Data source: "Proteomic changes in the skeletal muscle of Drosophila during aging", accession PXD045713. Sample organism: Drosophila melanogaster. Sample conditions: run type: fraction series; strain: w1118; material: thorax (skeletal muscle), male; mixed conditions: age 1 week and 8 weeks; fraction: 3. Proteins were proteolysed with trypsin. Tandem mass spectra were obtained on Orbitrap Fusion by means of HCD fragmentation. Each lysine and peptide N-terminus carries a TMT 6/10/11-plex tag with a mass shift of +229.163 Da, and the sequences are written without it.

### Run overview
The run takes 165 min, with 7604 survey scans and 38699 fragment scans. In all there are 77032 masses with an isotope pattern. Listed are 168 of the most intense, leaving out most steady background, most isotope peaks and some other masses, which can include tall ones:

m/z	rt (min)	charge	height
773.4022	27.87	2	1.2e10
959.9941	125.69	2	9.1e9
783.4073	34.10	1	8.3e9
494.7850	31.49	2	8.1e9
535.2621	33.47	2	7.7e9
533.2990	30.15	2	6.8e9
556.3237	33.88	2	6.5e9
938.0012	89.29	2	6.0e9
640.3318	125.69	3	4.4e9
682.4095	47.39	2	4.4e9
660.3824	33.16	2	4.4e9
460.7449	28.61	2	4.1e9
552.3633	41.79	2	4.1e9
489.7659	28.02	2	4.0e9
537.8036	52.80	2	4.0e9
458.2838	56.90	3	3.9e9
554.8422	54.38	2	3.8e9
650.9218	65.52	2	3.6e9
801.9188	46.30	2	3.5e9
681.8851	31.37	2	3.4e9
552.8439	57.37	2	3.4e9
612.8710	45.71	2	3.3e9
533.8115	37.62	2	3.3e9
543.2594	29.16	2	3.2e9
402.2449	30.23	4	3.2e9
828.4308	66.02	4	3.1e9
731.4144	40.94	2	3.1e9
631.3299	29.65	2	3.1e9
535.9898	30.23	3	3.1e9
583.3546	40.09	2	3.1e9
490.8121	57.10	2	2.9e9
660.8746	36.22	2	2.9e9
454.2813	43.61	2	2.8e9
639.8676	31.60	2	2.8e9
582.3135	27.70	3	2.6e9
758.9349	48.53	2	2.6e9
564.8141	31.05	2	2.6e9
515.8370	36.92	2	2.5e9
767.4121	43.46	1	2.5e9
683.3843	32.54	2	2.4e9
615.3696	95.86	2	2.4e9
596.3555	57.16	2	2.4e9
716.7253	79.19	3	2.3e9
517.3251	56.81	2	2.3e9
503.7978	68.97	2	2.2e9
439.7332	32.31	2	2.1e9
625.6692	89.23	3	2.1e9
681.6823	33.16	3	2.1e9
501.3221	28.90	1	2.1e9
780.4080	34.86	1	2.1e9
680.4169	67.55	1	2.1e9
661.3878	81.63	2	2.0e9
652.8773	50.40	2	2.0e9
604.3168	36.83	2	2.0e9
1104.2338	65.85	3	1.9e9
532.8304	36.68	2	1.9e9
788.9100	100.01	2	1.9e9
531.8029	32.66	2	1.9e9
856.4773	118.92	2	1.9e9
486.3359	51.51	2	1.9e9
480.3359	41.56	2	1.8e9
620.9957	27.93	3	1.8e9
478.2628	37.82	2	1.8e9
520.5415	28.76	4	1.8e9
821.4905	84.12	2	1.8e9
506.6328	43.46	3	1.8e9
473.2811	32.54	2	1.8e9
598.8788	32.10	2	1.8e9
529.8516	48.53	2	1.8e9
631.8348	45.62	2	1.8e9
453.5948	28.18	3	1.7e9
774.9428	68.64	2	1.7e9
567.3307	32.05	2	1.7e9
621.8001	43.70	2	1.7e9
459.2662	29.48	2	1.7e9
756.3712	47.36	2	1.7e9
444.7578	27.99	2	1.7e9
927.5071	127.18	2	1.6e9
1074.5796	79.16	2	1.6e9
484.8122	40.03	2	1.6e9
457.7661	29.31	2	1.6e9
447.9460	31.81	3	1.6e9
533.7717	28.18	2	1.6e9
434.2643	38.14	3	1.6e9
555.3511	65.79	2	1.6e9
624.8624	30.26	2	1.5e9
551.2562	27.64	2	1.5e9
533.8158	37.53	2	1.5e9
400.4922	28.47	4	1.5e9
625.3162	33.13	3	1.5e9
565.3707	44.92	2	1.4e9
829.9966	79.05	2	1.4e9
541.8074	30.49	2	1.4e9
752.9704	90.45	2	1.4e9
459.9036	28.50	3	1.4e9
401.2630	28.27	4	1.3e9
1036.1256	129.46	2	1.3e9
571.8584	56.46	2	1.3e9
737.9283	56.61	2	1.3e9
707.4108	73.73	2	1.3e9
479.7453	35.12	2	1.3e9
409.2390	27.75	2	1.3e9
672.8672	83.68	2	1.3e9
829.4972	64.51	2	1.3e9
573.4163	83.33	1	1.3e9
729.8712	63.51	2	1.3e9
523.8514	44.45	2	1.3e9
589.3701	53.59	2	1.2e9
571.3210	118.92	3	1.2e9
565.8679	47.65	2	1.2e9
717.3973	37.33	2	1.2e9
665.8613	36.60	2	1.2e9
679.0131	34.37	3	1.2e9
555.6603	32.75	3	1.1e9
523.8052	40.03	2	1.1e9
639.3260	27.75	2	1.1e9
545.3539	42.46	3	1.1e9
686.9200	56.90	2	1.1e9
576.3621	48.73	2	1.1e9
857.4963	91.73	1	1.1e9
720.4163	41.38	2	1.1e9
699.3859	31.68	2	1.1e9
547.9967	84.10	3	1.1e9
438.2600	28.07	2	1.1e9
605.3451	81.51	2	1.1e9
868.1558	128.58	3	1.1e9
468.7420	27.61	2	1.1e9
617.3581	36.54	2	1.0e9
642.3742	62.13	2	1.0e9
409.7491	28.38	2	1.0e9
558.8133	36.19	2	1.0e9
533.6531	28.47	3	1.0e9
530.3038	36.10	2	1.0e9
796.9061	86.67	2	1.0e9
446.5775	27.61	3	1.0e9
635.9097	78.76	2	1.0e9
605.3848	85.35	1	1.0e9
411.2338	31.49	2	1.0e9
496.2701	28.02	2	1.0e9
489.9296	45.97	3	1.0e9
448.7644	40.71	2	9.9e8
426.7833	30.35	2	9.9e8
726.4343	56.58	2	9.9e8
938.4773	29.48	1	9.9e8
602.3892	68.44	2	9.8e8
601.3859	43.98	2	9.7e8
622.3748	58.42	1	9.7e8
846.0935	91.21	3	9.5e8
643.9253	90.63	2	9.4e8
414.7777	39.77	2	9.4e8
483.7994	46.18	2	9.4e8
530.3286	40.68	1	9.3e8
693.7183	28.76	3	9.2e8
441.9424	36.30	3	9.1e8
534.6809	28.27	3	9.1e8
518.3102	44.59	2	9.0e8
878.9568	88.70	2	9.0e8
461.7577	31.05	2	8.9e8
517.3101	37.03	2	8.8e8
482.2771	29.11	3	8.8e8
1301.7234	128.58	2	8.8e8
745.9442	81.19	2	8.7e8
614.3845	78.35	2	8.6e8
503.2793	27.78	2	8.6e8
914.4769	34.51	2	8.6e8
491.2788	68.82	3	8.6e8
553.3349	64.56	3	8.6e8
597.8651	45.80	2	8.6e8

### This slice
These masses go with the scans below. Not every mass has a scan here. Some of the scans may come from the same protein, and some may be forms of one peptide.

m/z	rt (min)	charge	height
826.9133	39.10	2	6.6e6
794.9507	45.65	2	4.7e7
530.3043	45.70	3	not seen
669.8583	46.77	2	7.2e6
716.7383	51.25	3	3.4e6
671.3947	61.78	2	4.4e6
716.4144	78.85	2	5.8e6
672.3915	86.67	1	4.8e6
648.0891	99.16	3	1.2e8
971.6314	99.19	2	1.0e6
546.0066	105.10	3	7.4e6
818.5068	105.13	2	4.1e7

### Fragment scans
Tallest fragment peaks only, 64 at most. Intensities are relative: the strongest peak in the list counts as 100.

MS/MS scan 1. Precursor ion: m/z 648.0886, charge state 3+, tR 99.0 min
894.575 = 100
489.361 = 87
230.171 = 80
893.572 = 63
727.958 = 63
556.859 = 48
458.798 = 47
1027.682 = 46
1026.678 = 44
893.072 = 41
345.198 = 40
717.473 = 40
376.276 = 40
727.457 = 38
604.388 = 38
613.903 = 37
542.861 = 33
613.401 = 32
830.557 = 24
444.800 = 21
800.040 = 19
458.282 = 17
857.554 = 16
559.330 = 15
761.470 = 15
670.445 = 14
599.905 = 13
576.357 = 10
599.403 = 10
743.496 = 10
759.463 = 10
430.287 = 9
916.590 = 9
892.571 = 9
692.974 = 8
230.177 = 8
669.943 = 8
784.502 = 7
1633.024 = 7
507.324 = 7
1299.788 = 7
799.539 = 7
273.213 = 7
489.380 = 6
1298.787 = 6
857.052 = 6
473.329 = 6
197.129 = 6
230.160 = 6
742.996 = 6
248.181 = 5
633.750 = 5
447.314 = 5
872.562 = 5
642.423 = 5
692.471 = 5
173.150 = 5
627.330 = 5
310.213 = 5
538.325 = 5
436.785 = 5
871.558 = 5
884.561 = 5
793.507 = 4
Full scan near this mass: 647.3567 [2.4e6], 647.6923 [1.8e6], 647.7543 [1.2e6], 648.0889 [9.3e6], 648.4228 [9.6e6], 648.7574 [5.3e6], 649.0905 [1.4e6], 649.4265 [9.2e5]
Peptide call: DITKPVIIDLK
Conf.: 0.99
Peak annotations:
894.575 = 100 ?
489.361 = 87 y2
230.171 = 80 intact tag
893.572 = 63 ?
727.958 = 63 b9^2+i
556.859 = 48 b6^2
458.798 = 47 b4^2
1027.682 = 46 y7+i
1026.678 = 44 y7
893.072 = 41 ?
345.198 = 40 b1
717.473 = 40 y4
376.276 = 40 y1
727.457 = 38 b9^2
604.388 = 38 y3
613.903 = 37 b7^2+i
542.861 = 33 ?
613.401 = 32 b7^2
830.557 = 24 y5
444.800 = 21 ?
800.040 = 19 ?
458.282 = 17 b2
857.554 = 16 ?
559.330 = 15 b3
761.470 = 15 ?
670.445 = 14 ?
599.905 = 13 ?
576.357 = 10 ?
599.403 = 10 ?
743.496 = 10 ?
759.463 = 10 ?
430.287 = 9 a2
916.590 = 9 b4
892.571 = 9 ?
692.974 = 8 y8^2+i
230.177 = 8 ?
669.943 = 8 b8^2
784.502 = 7 ?
1633.024 = 7 ?
507.324 = 7 b5^2
1299.788 = 7 ?
799.539 = 7 y10^2
273.213 = 7 ?
489.380 = 6 ?
1298.787 = 6 ?
857.052 = 6 ?
473.329 = 6 ?
197.129 = 6 internal PV
230.160 = 6 ?
742.996 = 6 y9^2
248.181 = 5 ?
633.750 = 5 ?
447.314 = 5 ?
872.562 = 5 ?
642.423 = 5 ?
692.471 = 5 y8^2
173.150 = 5 ?
627.330 = 5 ?
310.213 = 5 internal PVI
538.325 = 5 internal PVIID
436.785 = 5 ?
871.558 = 5 ?
884.561 = 5 ?
793.507 = 4 ?

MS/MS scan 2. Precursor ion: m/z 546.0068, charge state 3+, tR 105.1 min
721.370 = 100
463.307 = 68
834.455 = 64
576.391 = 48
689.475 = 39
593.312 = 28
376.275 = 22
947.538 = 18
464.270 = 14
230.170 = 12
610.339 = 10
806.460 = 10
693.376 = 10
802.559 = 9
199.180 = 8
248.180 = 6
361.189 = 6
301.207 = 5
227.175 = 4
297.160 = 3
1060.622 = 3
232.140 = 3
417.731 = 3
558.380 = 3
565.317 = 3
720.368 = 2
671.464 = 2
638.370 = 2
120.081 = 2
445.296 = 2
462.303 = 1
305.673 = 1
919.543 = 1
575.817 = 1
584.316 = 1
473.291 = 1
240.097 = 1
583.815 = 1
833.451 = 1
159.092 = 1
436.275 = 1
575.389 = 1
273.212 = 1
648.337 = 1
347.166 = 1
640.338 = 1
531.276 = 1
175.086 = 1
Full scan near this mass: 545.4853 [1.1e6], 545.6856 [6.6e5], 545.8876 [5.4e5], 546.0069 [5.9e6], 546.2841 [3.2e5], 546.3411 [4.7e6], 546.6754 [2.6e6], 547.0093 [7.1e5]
Peptide call: AYEQIILLSK
Conf.: 0.99
Peak annotations:
721.370 = 100 b4
463.307 = 68 y2
834.455 = 64 b5
576.391 = 48 y3
689.475 = 39 y4
593.312 = 28 b3
376.275 = 22 y1
947.538 = 18 b6
464.270 = 14 b2
230.170 = 12 intact tag
610.339 = 10 ?
806.460 = 10 a5
693.376 = 10 a4
802.559 = 9 y5
199.180 = 8 internal II-CO
248.180 = 6 ?
361.189 = 6 ?
301.207 = 5 b1
227.175 = 4 internal II
297.160 = 3 ?
1060.622 = 3 b7
232.140 = 3 ?
417.731 = 3 ?
558.380 = 3 y3-H2O
565.317 = 3 a3
720.368 = 2 ?
671.464 = 2 y4-H2O
638.370 = 2 ?
120.081 = 2 ?
445.296 = 2 y2-H2O
462.303 = 1 ?
305.673 = 1 ?
919.543 = 1 a6
575.817 = 1 ?
584.316 = 1 ?
473.291 = 1 ?
240.097 = 1 ?
583.815 = 1 ?
833.451 = 1 ?
159.092 = 1 ?
436.275 = 1 a2
575.389 = 1 ?
273.212 = 1 a1
648.337 = 1 ?
347.166 = 1 ?
640.338 = 1 ?
531.276 = 1 ?
175.086 = 1 ?

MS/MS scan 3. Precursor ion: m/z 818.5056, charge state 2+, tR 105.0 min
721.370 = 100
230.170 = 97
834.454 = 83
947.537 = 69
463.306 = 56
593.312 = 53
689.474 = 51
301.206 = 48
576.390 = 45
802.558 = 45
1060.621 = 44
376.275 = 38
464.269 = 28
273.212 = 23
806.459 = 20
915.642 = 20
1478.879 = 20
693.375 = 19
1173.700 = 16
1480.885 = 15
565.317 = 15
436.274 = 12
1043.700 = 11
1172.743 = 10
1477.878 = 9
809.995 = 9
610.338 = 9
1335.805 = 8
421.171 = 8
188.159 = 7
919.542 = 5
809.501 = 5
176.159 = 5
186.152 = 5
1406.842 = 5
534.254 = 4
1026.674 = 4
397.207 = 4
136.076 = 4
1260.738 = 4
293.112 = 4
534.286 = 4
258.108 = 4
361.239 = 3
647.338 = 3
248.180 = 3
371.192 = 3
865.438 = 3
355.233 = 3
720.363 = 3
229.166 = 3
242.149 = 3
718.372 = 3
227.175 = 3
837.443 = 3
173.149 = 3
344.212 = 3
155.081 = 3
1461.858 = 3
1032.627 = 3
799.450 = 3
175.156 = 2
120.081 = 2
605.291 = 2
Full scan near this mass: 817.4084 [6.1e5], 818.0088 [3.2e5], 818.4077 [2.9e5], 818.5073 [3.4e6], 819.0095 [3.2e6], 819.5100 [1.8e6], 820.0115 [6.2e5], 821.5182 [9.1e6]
The same neutral mass as scan 2, in a different charge state and at about the same time. Shared peaks include scan 2's b5, b6, b7, y1, y2, y3, y4 and y5.
Peptide call: AYEQIILLSK
Conf.: 0.99
Peak annotations:
721.370 = 100 b4
230.170 = 97 intact tag
834.454 = 83 b5
947.537 = 69 b6
463.306 = 56 y2
593.312 = 53 b3
689.474 = 51 y4
301.206 = 48 b1
576.390 = 45 y3
802.558 = 45 y5
1060.621 = 44 b7
376.275 = 38 y1
464.269 = 28 b2
273.212 = 23 a1
806.459 = 20 a5
915.642 = 20 y6
1478.879 = 20 ?
693.375 = 19 a4
1173.700 = 16 b8
1480.885 = 15 ?
565.317 = 15 a3
436.274 = 12 a2
1043.700 = 11 y7
1172.743 = 10 y8
1477.878 = 9 ?
809.995 = 9 precursor-NH3^2
610.338 = 9 ?
1335.805 = 8 y9
421.171 = 8 internal YEQ
188.159 = 7 ?
919.542 = 5 a6
809.501 = 5 precursor-H2O^2
176.159 = 5 ?
186.152 = 5 ?
1406.842 = 5 ?
534.254 = 4 internal YEQI
1026.674 = 4 y7-NH3
397.207 = 4 ?
136.076 = 4 imm(Y)
1260.738 = 4 b9
293.112 = 4 internal YE
534.286 = 4 ?
258.108 = 4 internal EQ
361.239 = 3 ?
647.338 = 3 ?
248.180 = 3 ?
371.192 = 3 internal EQI
865.438 = 3 ?
355.233 = 3 internal QII
720.363 = 3 ?
229.166 = 3 ?
242.149 = 3 internal QI
718.372 = 3 ?
227.175 = 3 internal II
837.443 = 3 ?
173.149 = 3 ?
344.212 = 3 ?
155.081 = 3 ?
1461.858 = 3 ?
1032.627 = 3 a7
799.450 = 3 ?
175.156 = 2 ?
120.081 = 2 ?
605.291 = 2 ?

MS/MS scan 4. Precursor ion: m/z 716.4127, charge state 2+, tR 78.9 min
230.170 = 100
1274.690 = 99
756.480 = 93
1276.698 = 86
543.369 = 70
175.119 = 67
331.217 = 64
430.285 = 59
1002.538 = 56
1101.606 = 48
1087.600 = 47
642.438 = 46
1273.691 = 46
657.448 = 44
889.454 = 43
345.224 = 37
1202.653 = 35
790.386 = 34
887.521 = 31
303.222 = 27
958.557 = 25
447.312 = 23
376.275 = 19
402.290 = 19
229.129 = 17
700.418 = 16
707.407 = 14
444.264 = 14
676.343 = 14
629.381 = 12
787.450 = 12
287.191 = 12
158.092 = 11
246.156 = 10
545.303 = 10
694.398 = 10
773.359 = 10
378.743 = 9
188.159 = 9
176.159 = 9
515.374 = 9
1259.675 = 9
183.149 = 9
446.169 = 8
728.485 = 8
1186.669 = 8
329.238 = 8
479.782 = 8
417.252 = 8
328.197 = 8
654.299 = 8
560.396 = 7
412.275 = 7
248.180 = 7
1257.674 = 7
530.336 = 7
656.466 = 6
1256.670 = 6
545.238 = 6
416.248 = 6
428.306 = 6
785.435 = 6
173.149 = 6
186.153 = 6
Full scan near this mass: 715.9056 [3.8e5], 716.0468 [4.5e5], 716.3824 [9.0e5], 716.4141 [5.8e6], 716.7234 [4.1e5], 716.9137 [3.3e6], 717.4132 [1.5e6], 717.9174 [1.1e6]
Peptide call: TVLVNMAEVAR
Conf.: 0.99
Peak annotations:
230.170 = 100 intact tag
1274.690 = 99 ?
756.480 = 93 b5
1276.698 = 86 ?
543.369 = 70 b3
175.119 = 67 y1
331.217 = 64 b1
430.285 = 59 b2
1002.538 = 56 y9
1101.606 = 48 y10
1087.600 = 47 b8
642.438 = 46 b4
1273.691 = 46 ?
657.448 = 44 ?
889.454 = 43 y8
345.224 = 37 y3
1202.653 = 35 ?
790.386 = 34 y7
887.521 = 31 b6
303.222 = 27 a1
958.557 = 25 b7
447.312 = 23 ?
376.275 = 19 ?
402.290 = 19 a2
229.129 = 17 y2-NH3
700.418 = 16 ?
707.407 = 14 precursor-H2O^2
444.264 = 14 ?
676.343 = 14 y6
629.381 = 12 ?
787.450 = 12 ?
287.191 = 12 ?
158.092 = 11 y1-NH3
246.156 = 10 y2
545.303 = 10 y5
694.398 = 10 ?
773.359 = 10 y7-NH3
378.743 = 9 ?
188.159 = 9 ?
176.159 = 9 ?
515.374 = 9 a3
1259.675 = 9 ?
183.149 = 9 ?
446.169 = 8 internal NMAE
728.485 = 8 a5
1186.669 = 8 b9
329.238 = 8 ?
479.782 = 8 ?
417.252 = 8 ?
328.197 = 8 y3-NH3
654.299 = 8 ?
560.396 = 7 ?
412.275 = 7 b2-H2O
248.180 = 7 ?
1257.674 = 7 ?
530.336 = 7 ?
656.466 = 6 ?
1256.670 = 6 ?
545.238 = 6 ?
416.248 = 6 ?
428.306 = 6 ?
785.435 = 6 ?
173.149 = 6 ?
186.153 = 6 ?

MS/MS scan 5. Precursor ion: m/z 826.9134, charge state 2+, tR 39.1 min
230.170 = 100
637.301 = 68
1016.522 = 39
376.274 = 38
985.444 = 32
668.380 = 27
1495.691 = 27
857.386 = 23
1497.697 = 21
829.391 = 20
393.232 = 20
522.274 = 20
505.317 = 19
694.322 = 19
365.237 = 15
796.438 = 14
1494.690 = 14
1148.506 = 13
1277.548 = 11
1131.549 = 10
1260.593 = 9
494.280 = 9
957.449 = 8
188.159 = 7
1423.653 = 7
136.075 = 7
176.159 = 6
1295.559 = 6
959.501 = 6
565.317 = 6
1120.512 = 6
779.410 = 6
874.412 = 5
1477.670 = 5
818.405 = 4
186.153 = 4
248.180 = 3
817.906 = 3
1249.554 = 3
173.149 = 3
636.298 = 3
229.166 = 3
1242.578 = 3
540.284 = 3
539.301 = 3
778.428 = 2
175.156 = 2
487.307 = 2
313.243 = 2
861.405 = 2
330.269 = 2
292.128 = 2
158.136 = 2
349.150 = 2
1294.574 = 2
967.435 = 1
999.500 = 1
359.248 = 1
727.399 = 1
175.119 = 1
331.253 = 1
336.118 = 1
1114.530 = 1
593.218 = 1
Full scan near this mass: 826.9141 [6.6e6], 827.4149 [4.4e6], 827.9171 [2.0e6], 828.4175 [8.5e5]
Peptide call: YEDGYQYEK
Conf.: 0.99
Peak annotations:
230.170 = 100 intact tag
637.301 = 68 b3
1016.522 = 39 y6
376.274 = 38 y1
985.444 = 32 b6
668.380 = 27 y3
1495.691 = 27 ?
857.386 = 23 b5
1497.697 = 21 ?
829.391 = 20 a5
393.232 = 20 b1
522.274 = 20 b2
505.317 = 19 y2
694.322 = 19 b4
365.237 = 15 a1
796.438 = 14 y4
1494.690 = 14 ?
1148.506 = 13 b7
1277.548 = 11 b8
1131.549 = 10 y7
1260.593 = 9 y8
494.280 = 9 a2
957.449 = 8 a6
188.159 = 7 ?
1423.653 = 7 ?
136.075 = 7 imm(Y)
176.159 = 6 ?
1295.559 = 6 ?
959.501 = 6 y5
565.317 = 6 ?
1120.512 = 6 a7
779.410 = 6 y4-NH3
874.412 = 5 ?
1477.670 = 5 ?
818.405 = 4 precursor-NH3^2
186.153 = 4 ?
248.180 = 3 ?
817.906 = 3 precursor-H2O^2
1249.554 = 3 a8
173.149 = 3 ?
636.298 = 3 ?
229.166 = 3 ?
1242.578 = 3 y8-H2O
540.284 = 3 ?
539.301 = 3 ?
778.428 = 2 y4-H2O
175.156 = 2 ?
487.307 = 2 y2-H2O
313.243 = 2 ?
861.405 = 2 ?
330.269 = 2 ?
292.128 = 2 internal YQ
158.136 = 2 ?
349.150 = 2 internal GYQ
1294.574 = 2 ?
967.435 = 1 b6-H2O
999.500 = 1 y6-NH3
359.248 = 1 y1-NH3
727.399 = 1 ?
175.119 = 1 ?
331.253 = 1 ?
336.118 = 1 internal DGY
1114.530 = 1 y7-NH3
593.218 = 1 ?

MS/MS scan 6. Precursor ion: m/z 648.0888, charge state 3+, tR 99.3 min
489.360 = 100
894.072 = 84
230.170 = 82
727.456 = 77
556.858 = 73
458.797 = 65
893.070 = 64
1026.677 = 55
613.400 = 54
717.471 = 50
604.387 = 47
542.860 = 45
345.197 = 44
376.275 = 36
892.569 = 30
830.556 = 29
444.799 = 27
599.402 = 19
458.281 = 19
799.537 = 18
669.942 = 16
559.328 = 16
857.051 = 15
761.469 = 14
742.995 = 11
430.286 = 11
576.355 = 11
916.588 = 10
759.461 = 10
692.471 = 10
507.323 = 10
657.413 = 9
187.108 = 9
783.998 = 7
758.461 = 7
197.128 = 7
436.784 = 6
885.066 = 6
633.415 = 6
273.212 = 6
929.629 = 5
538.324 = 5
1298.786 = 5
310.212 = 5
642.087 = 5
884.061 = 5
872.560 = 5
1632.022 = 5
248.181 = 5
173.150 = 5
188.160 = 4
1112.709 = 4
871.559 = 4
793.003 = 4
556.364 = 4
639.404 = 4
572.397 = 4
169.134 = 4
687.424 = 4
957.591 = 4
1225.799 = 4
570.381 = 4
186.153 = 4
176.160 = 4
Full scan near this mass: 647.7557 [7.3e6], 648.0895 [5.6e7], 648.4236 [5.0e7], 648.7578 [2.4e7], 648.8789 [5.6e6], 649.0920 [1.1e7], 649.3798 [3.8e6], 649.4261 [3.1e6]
Same precursor as scan 1 and at about the same time. Shared peaks include scan 1's y2, y3, y4, y5, y7, y8^2, y9^2 and y10^2.
Peptide call: DITKPVIIDLK
Conf.: 0.99
Peak annotations:
489.360 = 100 y2
894.072 = 84 ?
230.170 = 82 intact tag
727.456 = 77 b9^2
556.858 = 73 b6^2
458.797 = 65 b4^2
893.070 = 64 ?
1026.677 = 55 y7
613.400 = 54 b7^2
717.471 = 50 y4
604.387 = 47 y3
542.860 = 45 ?
345.197 = 44 b1
376.275 = 36 y1
892.569 = 30 ?
830.556 = 29 y5
444.799 = 27 ?
599.402 = 19 ?
458.281 = 19 b2
799.537 = 18 y10^2
669.942 = 16 b8^2
559.328 = 16 b3
857.051 = 15 ?
761.469 = 14 ?
742.995 = 11 y9^2
430.286 = 11 a2
576.355 = 11 ?
916.588 = 10 b4
759.461 = 10 ?
692.471 = 10 y8^2
507.323 = 10 b5^2
657.413 = 9 ?
187.108 = 9 ?
783.998 = 7 b10^2
758.461 = 7 ?
197.128 = 7 internal PV
436.784 = 6 ?
885.066 = 6 ?
633.415 = 6 ?
273.212 = 6 ?
929.629 = 5 y6
538.324 = 5 internal PVIID
1298.786 = 5 ?
310.212 = 5 internal PVI
642.087 = 5 precursor-H2O^3
884.061 = 5 ?
872.560 = 5 ?
1632.022 = 5 ?
248.181 = 5 ?
173.150 = 5 ?
188.160 = 4 ?
1112.709 = 4 b6
871.559 = 4 ?
793.003 = 4 ?
556.364 = 4 internal TKP
639.404 = 4 ?
572.397 = 4 internal ITK
169.134 = 4 internal PV-CO
687.424 = 4 ?
957.591 = 4 ?
1225.799 = 4 b7
570.381 = 4 ?
186.153 = 4 ?
176.160 = 4 ?

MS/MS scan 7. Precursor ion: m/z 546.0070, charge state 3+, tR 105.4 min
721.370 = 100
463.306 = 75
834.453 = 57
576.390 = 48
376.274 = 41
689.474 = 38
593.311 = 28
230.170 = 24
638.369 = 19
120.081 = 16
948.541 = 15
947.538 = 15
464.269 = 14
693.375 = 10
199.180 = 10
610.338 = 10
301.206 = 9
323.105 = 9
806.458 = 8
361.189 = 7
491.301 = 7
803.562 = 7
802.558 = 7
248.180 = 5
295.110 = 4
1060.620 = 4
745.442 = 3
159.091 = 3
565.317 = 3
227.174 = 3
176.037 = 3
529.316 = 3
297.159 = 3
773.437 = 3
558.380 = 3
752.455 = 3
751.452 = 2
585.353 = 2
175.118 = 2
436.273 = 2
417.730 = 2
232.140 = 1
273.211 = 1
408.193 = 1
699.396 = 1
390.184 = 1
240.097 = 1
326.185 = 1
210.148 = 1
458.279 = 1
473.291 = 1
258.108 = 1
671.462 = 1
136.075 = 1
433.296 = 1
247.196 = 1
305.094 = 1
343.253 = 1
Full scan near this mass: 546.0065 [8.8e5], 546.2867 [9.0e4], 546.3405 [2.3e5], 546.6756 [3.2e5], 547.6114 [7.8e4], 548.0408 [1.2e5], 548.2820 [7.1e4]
The same precursor as scan 2 and at about the same time. Shared peaks include that scan's b5, b6, b7, y1, y2, y3, y4 and y5.
Peptide call: AYEQIILLSK
Conf.: 0.99
Peak annotations:
721.370 = 100 b4
463.306 = 75 y2
834.453 = 57 b5
576.390 = 48 y3
376.274 = 41 y1
689.474 = 38 y4
593.311 = 28 b3
230.170 = 24 intact tag
638.369 = 19 ?
120.081 = 16 ?
948.541 = 15 b6+i
947.538 = 15 b6
464.269 = 14 b2
693.375 = 10 a4
199.180 = 10 internal II-CO
610.338 = 10 ?
301.206 = 9 b1
323.105 = 9 ?
806.458 = 8 a5
361.189 = 7 ?
491.301 = 7 ?
803.562 = 7 ?
802.558 = 7 y5
248.180 = 5 ?
295.110 = 4 ?
1060.620 = 4 b7
745.442 = 3 ?
159.091 = 3 ?
565.317 = 3 a3
227.174 = 3 internal II
176.037 = 3 ?
529.316 = 3 ?
297.159 = 3 ?
773.437 = 3 ?
558.380 = 3 y3-H2O
752.455 = 3 ?
751.452 = 2 ?
585.353 = 2 ?
175.118 = 2 ?
436.273 = 2 a2
417.730 = 2 ?
232.140 = 1 ?
273.211 = 1 a1
408.193 = 1 ?
699.396 = 1 ?
390.184 = 1 ?
240.097 = 1 internal EQ-H2O
326.185 = 1 ?
210.148 = 1 ?
458.279 = 1 ?
473.291 = 1 ?
258.108 = 1 internal EQ
671.462 = 1 y4-H2O
136.075 = 1 imm(Y)
433.296 = 1 ?
247.196 = 1 ?
305.094 = 1 ?
343.253 = 1 ?

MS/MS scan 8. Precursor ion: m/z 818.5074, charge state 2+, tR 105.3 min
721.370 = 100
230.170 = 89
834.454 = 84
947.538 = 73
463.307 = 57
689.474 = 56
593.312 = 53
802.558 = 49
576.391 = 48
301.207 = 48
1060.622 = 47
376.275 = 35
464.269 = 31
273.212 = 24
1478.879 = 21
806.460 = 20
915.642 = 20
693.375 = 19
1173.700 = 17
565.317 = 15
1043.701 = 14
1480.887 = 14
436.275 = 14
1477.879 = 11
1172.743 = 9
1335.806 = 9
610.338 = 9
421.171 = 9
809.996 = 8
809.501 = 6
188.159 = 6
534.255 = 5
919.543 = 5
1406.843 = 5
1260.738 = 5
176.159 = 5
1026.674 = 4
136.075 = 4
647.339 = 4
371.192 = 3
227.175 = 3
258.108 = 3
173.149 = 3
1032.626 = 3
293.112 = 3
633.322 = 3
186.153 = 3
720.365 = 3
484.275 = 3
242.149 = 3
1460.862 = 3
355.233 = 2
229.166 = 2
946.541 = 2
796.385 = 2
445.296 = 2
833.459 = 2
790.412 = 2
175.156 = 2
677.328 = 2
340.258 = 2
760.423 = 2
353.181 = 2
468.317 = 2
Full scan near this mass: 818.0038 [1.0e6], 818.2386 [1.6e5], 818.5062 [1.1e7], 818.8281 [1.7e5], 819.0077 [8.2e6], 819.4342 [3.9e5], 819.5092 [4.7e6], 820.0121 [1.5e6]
Same neutral mass as scan 7, at another charge and at about the same time. Recurring here: that scan's b5, b6, b7, y1, y2, y3, y4 and y5.
Peptide call: AYEQIILLSK
Conf.: 0.99
Peak annotations:
721.370 = 100 b4
230.170 = 89 intact tag
834.454 = 84 b5
947.538 = 73 b6
463.307 = 57 y2
689.474 = 56 y4
593.312 = 53 b3
802.558 = 49 y5
576.391 = 48 y3
301.207 = 48 b1
1060.622 = 47 b7
376.275 = 35 y1
464.269 = 31 b2
273.212 = 24 a1
1478.879 = 21 ?
806.460 = 20 a5
915.642 = 20 y6
693.375 = 19 a4
1173.700 = 17 b8
565.317 = 15 a3
1043.701 = 14 y7
1480.887 = 14 ?
436.275 = 14 a2
1477.879 = 11 ?
1172.743 = 9 y8
1335.806 = 9 y9
610.338 = 9 ?
421.171 = 9 internal YEQ
809.996 = 8 precursor-NH3^2
809.501 = 6 precursor-H2O^2
188.159 = 6 ?
534.255 = 5 internal YEQI
919.543 = 5 a6
1406.843 = 5 ?
1260.738 = 5 b9
176.159 = 5 ?
1026.674 = 4 y7-NH3
136.075 = 4 imm(Y)
647.339 = 4 ?
371.192 = 3 internal EQI
227.175 = 3 internal II
258.108 = 3 internal EQ
173.149 = 3 ?
1032.626 = 3 a7
293.112 = 3 internal YE
633.322 = 3 ?
186.153 = 3 ?
720.365 = 3 ?
484.275 = 3 internal EQII
242.149 = 3 internal QI
1460.862 = 3 ?
355.233 = 2 internal QII
229.166 = 2 ?
946.541 = 2 ?
796.385 = 2 ?
445.296 = 2 y2-H2O
833.459 = 2 ?
790.412 = 2 ?
175.156 = 2 ?
677.328 = 2 ?
340.258 = 2 internal IIL
760.423 = 2 ?
353.181 = 2 internal EQI-H2O
468.317 = 2 internal QIIL

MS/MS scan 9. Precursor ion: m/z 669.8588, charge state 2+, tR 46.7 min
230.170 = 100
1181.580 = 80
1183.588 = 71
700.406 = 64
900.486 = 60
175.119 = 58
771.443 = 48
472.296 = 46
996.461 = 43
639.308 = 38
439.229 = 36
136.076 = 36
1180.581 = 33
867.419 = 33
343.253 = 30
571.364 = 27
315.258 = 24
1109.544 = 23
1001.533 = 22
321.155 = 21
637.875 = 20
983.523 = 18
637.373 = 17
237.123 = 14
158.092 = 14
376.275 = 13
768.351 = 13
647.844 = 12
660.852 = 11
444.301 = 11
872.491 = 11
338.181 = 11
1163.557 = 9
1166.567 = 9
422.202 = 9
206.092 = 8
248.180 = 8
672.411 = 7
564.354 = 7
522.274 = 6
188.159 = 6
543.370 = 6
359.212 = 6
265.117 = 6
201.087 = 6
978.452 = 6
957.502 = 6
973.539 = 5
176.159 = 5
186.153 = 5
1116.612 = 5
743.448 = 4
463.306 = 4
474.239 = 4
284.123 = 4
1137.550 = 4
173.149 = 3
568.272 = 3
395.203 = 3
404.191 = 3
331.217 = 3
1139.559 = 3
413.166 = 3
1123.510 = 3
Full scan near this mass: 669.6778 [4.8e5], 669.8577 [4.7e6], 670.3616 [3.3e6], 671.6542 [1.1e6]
Peptide call: LEVEAETYR
Conf.: 0.99
Peak annotations:
230.170 = 100 intact tag
1181.580 = 80 ?
1183.588 = 71 ?
700.406 = 64 b4
900.486 = 60 b6
175.119 = 58 y1
771.443 = 48 b5
472.296 = 46 b2
996.461 = 43 y8
639.308 = 38 y5
439.229 = 36 y3
136.076 = 36 imm(Y)
1180.581 = 33 ?
867.419 = 33 y7
343.253 = 30 b1
571.364 = 27 b3
315.258 = 24 a1
1109.544 = 23 ?
1001.533 = 22 b7
321.155 = 21 y2-NH3
637.875 = 20 ?
983.523 = 18 b7-H2O
637.373 = 17 ?
237.123 = 14 internal TY-CO
158.092 = 14 y1-NH3
376.275 = 13 ?
768.351 = 13 y6
647.844 = 12 ?
660.852 = 11 precursor-H2O^2
444.301 = 11 a2
872.491 = 11 a6
338.181 = 11 y2
1163.557 = 9 ?
1166.567 = 9 ?
422.202 = 9 y3-NH3
206.092 = 8 ?
248.180 = 8 ?
672.411 = 7 a4
564.354 = 7 ?
522.274 = 6 ?
188.159 = 6 ?
543.370 = 6 a3
359.212 = 6 ?
265.117 = 6 internal TY
201.087 = 6 internal EA
978.452 = 6 y8-H2O
957.502 = 6 ?
973.539 = 5 a7
176.159 = 5 ?
186.153 = 5 ?
1116.612 = 5 ?
743.448 = 4 a5
463.306 = 4 ?
474.239 = 4 ?
284.123 = 4 ?
1137.550 = 4 ?
173.149 = 3 ?
568.272 = 3 y4
395.203 = 3 ?
404.191 = 3 ?
331.217 = 3 ?
1139.559 = 3 ?
413.166 = 3 ?
1123.510 = 3 ?

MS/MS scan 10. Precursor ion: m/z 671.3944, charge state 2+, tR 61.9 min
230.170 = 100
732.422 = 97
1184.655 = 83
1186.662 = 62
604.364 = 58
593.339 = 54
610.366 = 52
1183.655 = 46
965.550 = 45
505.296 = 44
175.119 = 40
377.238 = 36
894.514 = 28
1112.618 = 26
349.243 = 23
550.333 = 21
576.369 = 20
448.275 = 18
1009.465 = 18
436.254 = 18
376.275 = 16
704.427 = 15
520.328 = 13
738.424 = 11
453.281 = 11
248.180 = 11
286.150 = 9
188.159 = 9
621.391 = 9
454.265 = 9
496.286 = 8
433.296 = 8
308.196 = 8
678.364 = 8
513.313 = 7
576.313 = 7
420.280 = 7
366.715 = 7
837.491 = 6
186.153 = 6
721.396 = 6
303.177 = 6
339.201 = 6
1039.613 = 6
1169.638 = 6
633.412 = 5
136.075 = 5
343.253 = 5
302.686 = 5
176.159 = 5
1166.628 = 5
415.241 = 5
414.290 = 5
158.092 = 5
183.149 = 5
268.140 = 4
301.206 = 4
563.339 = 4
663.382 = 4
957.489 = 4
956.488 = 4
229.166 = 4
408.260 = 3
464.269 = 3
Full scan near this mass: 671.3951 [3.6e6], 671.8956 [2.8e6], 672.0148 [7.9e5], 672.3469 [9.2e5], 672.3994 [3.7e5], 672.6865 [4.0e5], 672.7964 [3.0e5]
Peptide call: FAGVQPPLQR
Conf.: 0.99
Peak annotations:
230.170 = 100 intact tag
732.422 = 97 b5
1184.655 = 83 ?
1186.662 = 62 ?
604.364 = 58 b4
593.339 = 54 y5-NH3
610.366 = 52 y5
1183.655 = 46 ?
965.550 = 45 y9
505.296 = 44 b3
175.119 = 40 y1
377.238 = 36 b1
894.514 = 28 y8
1112.618 = 26 ?
349.243 = 23 a1
550.333 = 21 ?
576.369 = 20 a4
448.275 = 18 b2
1009.465 = 18 ?
436.254 = 18 internal QPPL
376.275 = 16 ?
704.427 = 15 a5
520.328 = 13 ?
738.424 = 11 y6
453.281 = 11 ?
248.180 = 11 ?
286.150 = 9 y2-NH3
188.159 = 9 ?
621.391 = 9 ?
454.265 = 9 ?
496.286 = 8 y4-NH3
433.296 = 8 ?
308.196 = 8 internal PPL
678.364 = 8 ?
513.313 = 7 y4
576.313 = 7 ?
420.280 = 7 a2
366.715 = 7 ?
837.491 = 6 y7
186.153 = 6 ?
721.396 = 6 y6-NH3
303.177 = 6 y2
339.201 = 6 internal PLQ
1039.613 = 6 b8
1169.638 = 6 ?
633.412 = 5 ?
136.075 = 5 ?
343.253 = 5 ?
302.686 = 5 ?
176.159 = 5 ?
1166.628 = 5 ?
415.241 = 5 ?
414.290 = 5 ?
158.092 = 5 y1-NH3
183.149 = 5 ?
268.140 = 4 ?
301.206 = 4 ?
563.339 = 4 ?
663.382 = 4 ?
957.489 = 4 ?
956.488 = 4 ?
229.166 = 4 ?
408.260 = 3 ?
464.269 = 3 ?

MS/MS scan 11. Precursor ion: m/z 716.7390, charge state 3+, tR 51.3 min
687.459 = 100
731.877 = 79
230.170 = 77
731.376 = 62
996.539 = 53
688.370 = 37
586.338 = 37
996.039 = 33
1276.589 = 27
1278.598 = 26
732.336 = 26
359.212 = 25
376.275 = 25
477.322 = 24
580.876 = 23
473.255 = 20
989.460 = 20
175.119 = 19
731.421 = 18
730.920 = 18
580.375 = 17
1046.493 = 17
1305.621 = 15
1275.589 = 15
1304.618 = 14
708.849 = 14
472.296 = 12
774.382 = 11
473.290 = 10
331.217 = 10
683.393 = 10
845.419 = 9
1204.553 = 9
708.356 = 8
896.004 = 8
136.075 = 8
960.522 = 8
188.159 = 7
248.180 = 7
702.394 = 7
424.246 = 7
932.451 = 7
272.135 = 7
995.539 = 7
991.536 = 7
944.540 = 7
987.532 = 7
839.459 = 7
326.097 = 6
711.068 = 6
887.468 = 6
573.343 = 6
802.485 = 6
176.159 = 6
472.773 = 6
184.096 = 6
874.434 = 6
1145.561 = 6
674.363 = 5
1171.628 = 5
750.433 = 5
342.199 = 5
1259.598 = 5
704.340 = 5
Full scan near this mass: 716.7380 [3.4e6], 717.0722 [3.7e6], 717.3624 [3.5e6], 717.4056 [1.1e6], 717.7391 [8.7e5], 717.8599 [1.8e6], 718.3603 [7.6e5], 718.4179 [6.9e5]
Peptide call: ELTDGEDKDPITK
Conf.: 0.99
Peak annotations:
687.459 = 100 y4
731.877 = 79 b9^2+i
230.170 = 77 intact tag
731.376 = 62 b9^2
996.539 = 53 ?
688.370 = 37 b4
586.338 = 37 ?
996.039 = 33 ?
1276.589 = 27 ?
1278.598 = 26 ?
732.336 = 26 ?
359.212 = 25 b1
376.275 = 25 y1
477.322 = 24 y2
580.876 = 23 y6^2+i
473.255 = 20 ?
989.460 = 20 b7
175.119 = 19 ?
731.421 = 18 y9^2+i
730.920 = 18 y9^2
580.375 = 17 y6^2
1046.493 = 17 ?
1305.621 = 15 ?
1275.589 = 15 ?
1304.618 = 14 ?
708.849 = 14 ?
472.296 = 12 b2
774.382 = 11 ?
473.290 = 10 ?
331.217 = 10 a1
683.393 = 10 ?
845.419 = 9 ?
1204.553 = 9 ?
708.356 = 8 ?
896.004 = 8 ?
136.075 = 8 ?
960.522 = 8 ?
188.159 = 7 ?
248.180 = 7 ?
702.394 = 7 ?
424.246 = 7 ?
932.451 = 7 ?
272.135 = 7 ?
995.539 = 7 ?
991.536 = 7 ?
944.540 = 7 ?
987.532 = 7 ?
839.459 = 7 ?
326.097 = 6 ?
711.068 = 6 precursor-NH3^3
887.468 = 6 ?
573.343 = 6 b3
802.485 = 6 y5
176.159 = 6 ?
472.773 = 6 ?
184.096 = 6 ?
874.434 = 6 b6
1145.561 = 6 ?
674.363 = 5 ?
1171.628 = 5 ?
750.433 = 5 ?
342.199 = 5 ?
1259.598 = 5 ?
704.340 = 5 ?

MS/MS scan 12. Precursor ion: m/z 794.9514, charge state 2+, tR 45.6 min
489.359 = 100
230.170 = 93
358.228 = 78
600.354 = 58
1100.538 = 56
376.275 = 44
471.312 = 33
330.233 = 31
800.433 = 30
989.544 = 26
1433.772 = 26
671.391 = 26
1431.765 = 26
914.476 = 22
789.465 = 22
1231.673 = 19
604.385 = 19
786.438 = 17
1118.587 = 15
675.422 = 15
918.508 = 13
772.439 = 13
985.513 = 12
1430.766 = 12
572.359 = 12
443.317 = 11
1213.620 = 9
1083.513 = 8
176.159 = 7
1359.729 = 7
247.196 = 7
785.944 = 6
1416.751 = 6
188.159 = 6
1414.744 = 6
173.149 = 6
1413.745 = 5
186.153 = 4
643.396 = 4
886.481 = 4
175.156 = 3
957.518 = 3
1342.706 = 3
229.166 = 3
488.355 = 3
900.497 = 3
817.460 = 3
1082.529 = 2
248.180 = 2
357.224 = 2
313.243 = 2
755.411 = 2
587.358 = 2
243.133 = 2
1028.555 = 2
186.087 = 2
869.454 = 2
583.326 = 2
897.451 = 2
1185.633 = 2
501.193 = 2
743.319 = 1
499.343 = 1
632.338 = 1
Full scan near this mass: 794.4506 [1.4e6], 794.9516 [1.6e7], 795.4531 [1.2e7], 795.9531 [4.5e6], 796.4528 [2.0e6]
Peptide call: QLEAENADLK
Conf.: 0.99
Peak annotations:
489.359 = 100 y2
230.170 = 93 intact tag
358.228 = 78 b1
600.354 = 58 b3
1100.538 = 56 b8
376.275 = 44 y1
471.312 = 33 b2
330.233 = 31 a1
800.433 = 30 b5
989.544 = 26 y7
1433.772 = 26 ?
671.391 = 26 b4
1431.765 = 26 ?
914.476 = 22 b6
789.465 = 22 y5
1231.673 = 19 y9
604.385 = 19 y3
786.438 = 17 precursor-NH3^2
1118.587 = 15 y8
675.422 = 15 y4
918.508 = 13 y6
772.439 = 13 y5-NH3
985.513 = 12 b7
1430.766 = 12 ?
572.359 = 12 a3
443.317 = 11 a2
1213.620 = 9 b9
1083.513 = 8 b8-NH3
176.159 = 7 ?
1359.729 = 7 ?
247.196 = 7 ?
785.944 = 6 precursor-H2O^2
1416.751 = 6 ?
188.159 = 6 ?
1414.744 = 6 ?
173.149 = 6 ?
1413.745 = 5 ?
186.153 = 4 ?
643.396 = 4 a4
886.481 = 4 a6
175.156 = 3 ?
957.518 = 3 a7
1342.706 = 3 ?
229.166 = 3 ?
488.355 = 3 ?
900.497 = 3 y6-H2O
817.460 = 3 ?
1082.529 = 2 b8-H2O
248.180 = 2 ?
357.224 = 2 ?
313.243 = 2 ?
755.411 = 2 ?
587.358 = 2 y3-NH3
243.133 = 2 internal LE
1028.555 = 2 ?
186.087 = 2 internal NA
869.454 = 2 ?
583.326 = 2 b3-NH3
897.451 = 2 b6-NH3
1185.633 = 2 a9
501.193 = 2 ?
743.319 = 1 ?
499.343 = 1 ?
632.338 = 1 ?

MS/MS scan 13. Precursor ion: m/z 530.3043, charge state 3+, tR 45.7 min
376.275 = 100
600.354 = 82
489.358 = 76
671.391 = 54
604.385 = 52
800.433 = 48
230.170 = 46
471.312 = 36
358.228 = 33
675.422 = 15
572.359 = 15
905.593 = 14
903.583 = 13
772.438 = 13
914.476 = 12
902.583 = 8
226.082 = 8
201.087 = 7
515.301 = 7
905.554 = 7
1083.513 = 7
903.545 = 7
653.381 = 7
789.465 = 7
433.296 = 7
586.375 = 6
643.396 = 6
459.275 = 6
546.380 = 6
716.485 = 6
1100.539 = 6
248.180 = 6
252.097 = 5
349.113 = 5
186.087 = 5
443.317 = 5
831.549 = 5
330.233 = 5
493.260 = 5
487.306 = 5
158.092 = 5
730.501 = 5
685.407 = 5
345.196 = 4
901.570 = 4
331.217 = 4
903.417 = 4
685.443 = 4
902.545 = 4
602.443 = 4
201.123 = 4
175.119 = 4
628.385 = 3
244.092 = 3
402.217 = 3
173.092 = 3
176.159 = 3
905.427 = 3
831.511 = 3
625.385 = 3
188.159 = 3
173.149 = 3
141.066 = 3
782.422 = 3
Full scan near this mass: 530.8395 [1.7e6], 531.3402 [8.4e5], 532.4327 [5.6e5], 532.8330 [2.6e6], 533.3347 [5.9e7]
Same neutral mass as scan 12, in a different charge state and at about the same time. Shared peaks include that scan's b5, b6, b8, y1, y2, y3, y4 and y5.
Peptide call: QLEAENADLK
Conf.: 0.99
Peak annotations:
376.275 = 100 y1
600.354 = 82 b3
489.358 = 76 y2
671.391 = 54 b4
604.385 = 52 y3
800.433 = 48 b5
230.170 = 46 intact tag
471.312 = 36 b2
358.228 = 33 b1
675.422 = 15 y4
572.359 = 15 a3
905.593 = 14 ?
903.583 = 13 ?
772.438 = 13 y5-NH3
914.476 = 12 b6
902.583 = 8 ?
226.082 = 8 internal EN-H2O
201.087 = 7 internal EA
515.301 = 7 ?
905.554 = 7 ?
1083.513 = 7 b8-NH3
903.545 = 7 ?
653.381 = 7 b4-H2O
789.465 = 7 y5
433.296 = 7 ?
586.375 = 6 y3-H2O
643.396 = 6 a4
459.275 = 6 ?
546.380 = 6 ?
716.485 = 6 ?
1100.539 = 6 b8
248.180 = 6 ?
252.097 = 5 ?
349.113 = 5 ?
186.087 = 5 internal NA
443.317 = 5 a2
831.549 = 5 ?
330.233 = 5 a1
493.260 = 5 ?
487.306 = 5 ?
158.092 = 5 internal NA-CO
730.501 = 5 ?
685.407 = 5 ?
345.196 = 4 ?
901.570 = 4 ?
331.217 = 4 ?
903.417 = 4 ?
685.443 = 4 ?
902.545 = 4 ?
602.443 = 4 ?
201.123 = 4 ?
175.119 = 4 ?
628.385 = 3 ?
244.092 = 3 internal EN
402.217 = 3 ?
173.092 = 3 internal EA-CO
176.159 = 3 ?
905.427 = 3 ?
831.511 = 3 ?
625.385 = 3 ?
188.159 = 3 ?
173.149 = 3 ?
141.066 = 3 ?
782.422 = 3 b5-H2O

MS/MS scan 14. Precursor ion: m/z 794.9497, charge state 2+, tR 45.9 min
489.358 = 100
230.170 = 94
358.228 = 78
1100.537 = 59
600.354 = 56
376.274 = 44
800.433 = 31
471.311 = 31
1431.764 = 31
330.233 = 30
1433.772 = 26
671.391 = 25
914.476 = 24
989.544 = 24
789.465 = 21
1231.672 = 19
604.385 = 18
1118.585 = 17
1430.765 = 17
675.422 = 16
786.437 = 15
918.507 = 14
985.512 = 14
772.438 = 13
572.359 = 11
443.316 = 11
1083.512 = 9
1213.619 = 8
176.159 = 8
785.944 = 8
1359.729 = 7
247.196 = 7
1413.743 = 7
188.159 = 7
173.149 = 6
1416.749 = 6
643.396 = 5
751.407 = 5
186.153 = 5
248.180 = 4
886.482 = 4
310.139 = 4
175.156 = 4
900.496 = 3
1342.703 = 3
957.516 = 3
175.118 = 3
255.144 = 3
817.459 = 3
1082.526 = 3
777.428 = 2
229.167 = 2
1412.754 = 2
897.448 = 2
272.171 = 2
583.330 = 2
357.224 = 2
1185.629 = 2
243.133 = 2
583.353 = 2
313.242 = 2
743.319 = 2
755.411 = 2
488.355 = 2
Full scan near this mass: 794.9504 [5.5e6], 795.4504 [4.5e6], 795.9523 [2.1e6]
The same precursor as scan 12 and at about the same time. Shared peaks include that scan's y2, y3, y4, y5, y6, y7, y8 and y9.
Peptide call: QLEAENADLK
Conf.: 0.99
Peak annotations:
489.358 = 100 y2
230.170 = 94 intact tag
358.228 = 78 b1
1100.537 = 59 b8
600.354 = 56 b3
376.274 = 44 y1
800.433 = 31 b5
471.311 = 31 b2
1431.764 = 31 ?
330.233 = 30 a1
1433.772 = 26 ?
671.391 = 25 b4
914.476 = 24 b6
989.544 = 24 y7
789.465 = 21 y5
1231.672 = 19 y9
604.385 = 18 y3
1118.585 = 17 y8
1430.765 = 17 ?
675.422 = 16 y4
786.437 = 15 precursor-NH3^2
918.507 = 14 y6
985.512 = 14 b7
772.438 = 13 y5-NH3
572.359 = 11 a3
443.316 = 11 a2
1083.512 = 9 b8-NH3
1213.619 = 8 b9
176.159 = 8 ?
785.944 = 8 precursor-H2O^2
1359.729 = 7 ?
247.196 = 7 ?
1413.743 = 7 ?
188.159 = 7 ?
173.149 = 6 ?
1416.749 = 6 ?
643.396 = 5 a4
751.407 = 5 ?
186.153 = 5 ?
248.180 = 4 ?
886.482 = 4 a6
310.139 = 4 ?
175.156 = 4 ?
900.496 = 3 y6-H2O
1342.703 = 3 ?
957.516 = 3 a7
175.118 = 3 ?
255.144 = 3 ?
817.459 = 3 ?
1082.526 = 3 b8-H2O
777.428 = 2 ?
229.167 = 2 ?
1412.754 = 2 ?
897.448 = 2 b6-NH3
272.171 = 2 ?
583.330 = 2 b3-NH3
357.224 = 2 ?
1185.629 = 2 a9
243.133 = 2 internal LE
583.353 = 2 ?
313.242 = 2 ?
743.319 = 2 ?
755.411 = 2 ?
488.355 = 2 ?

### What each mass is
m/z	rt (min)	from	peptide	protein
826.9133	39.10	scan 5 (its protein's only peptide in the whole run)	YEDGYQYEK	Upf1 (rests on one peptide)
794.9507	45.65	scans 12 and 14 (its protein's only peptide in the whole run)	QLEAENADLK	alt (rests on one peptide)
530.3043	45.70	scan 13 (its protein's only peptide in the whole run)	QLEAENADLK	alt (rests on one peptide)
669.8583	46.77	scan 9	LEVEAETYR	Ance-5
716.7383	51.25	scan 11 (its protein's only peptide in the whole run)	ELTDGEDKDPITK	GH08978p (Q86PF4) (rests on one peptide)
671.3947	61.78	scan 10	FAGVQPPLQR	Ance-5
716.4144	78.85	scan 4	TVLVNMAEVAR	eIF5
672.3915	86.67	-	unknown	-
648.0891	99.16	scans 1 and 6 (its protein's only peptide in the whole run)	DITKPVIIDLK	Tret1 (rests on one peptide)
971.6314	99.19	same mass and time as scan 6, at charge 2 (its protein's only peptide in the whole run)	DITKPVIIDLK	Tret1 (rests on one peptide)
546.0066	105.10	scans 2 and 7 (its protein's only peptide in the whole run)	AYEQIILLSK	gammaSnap1 (rests on one peptide)
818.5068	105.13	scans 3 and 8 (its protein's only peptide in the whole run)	AYEQIILLSK	gammaSnap1 (rests on one peptide)

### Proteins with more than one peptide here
- Scans 9 and 10: 2 peptides of Angiotensin-converting enzyme (Ance-5, Q95U59). These scans cover residues 71-79 and 487-496 of its 628 residues.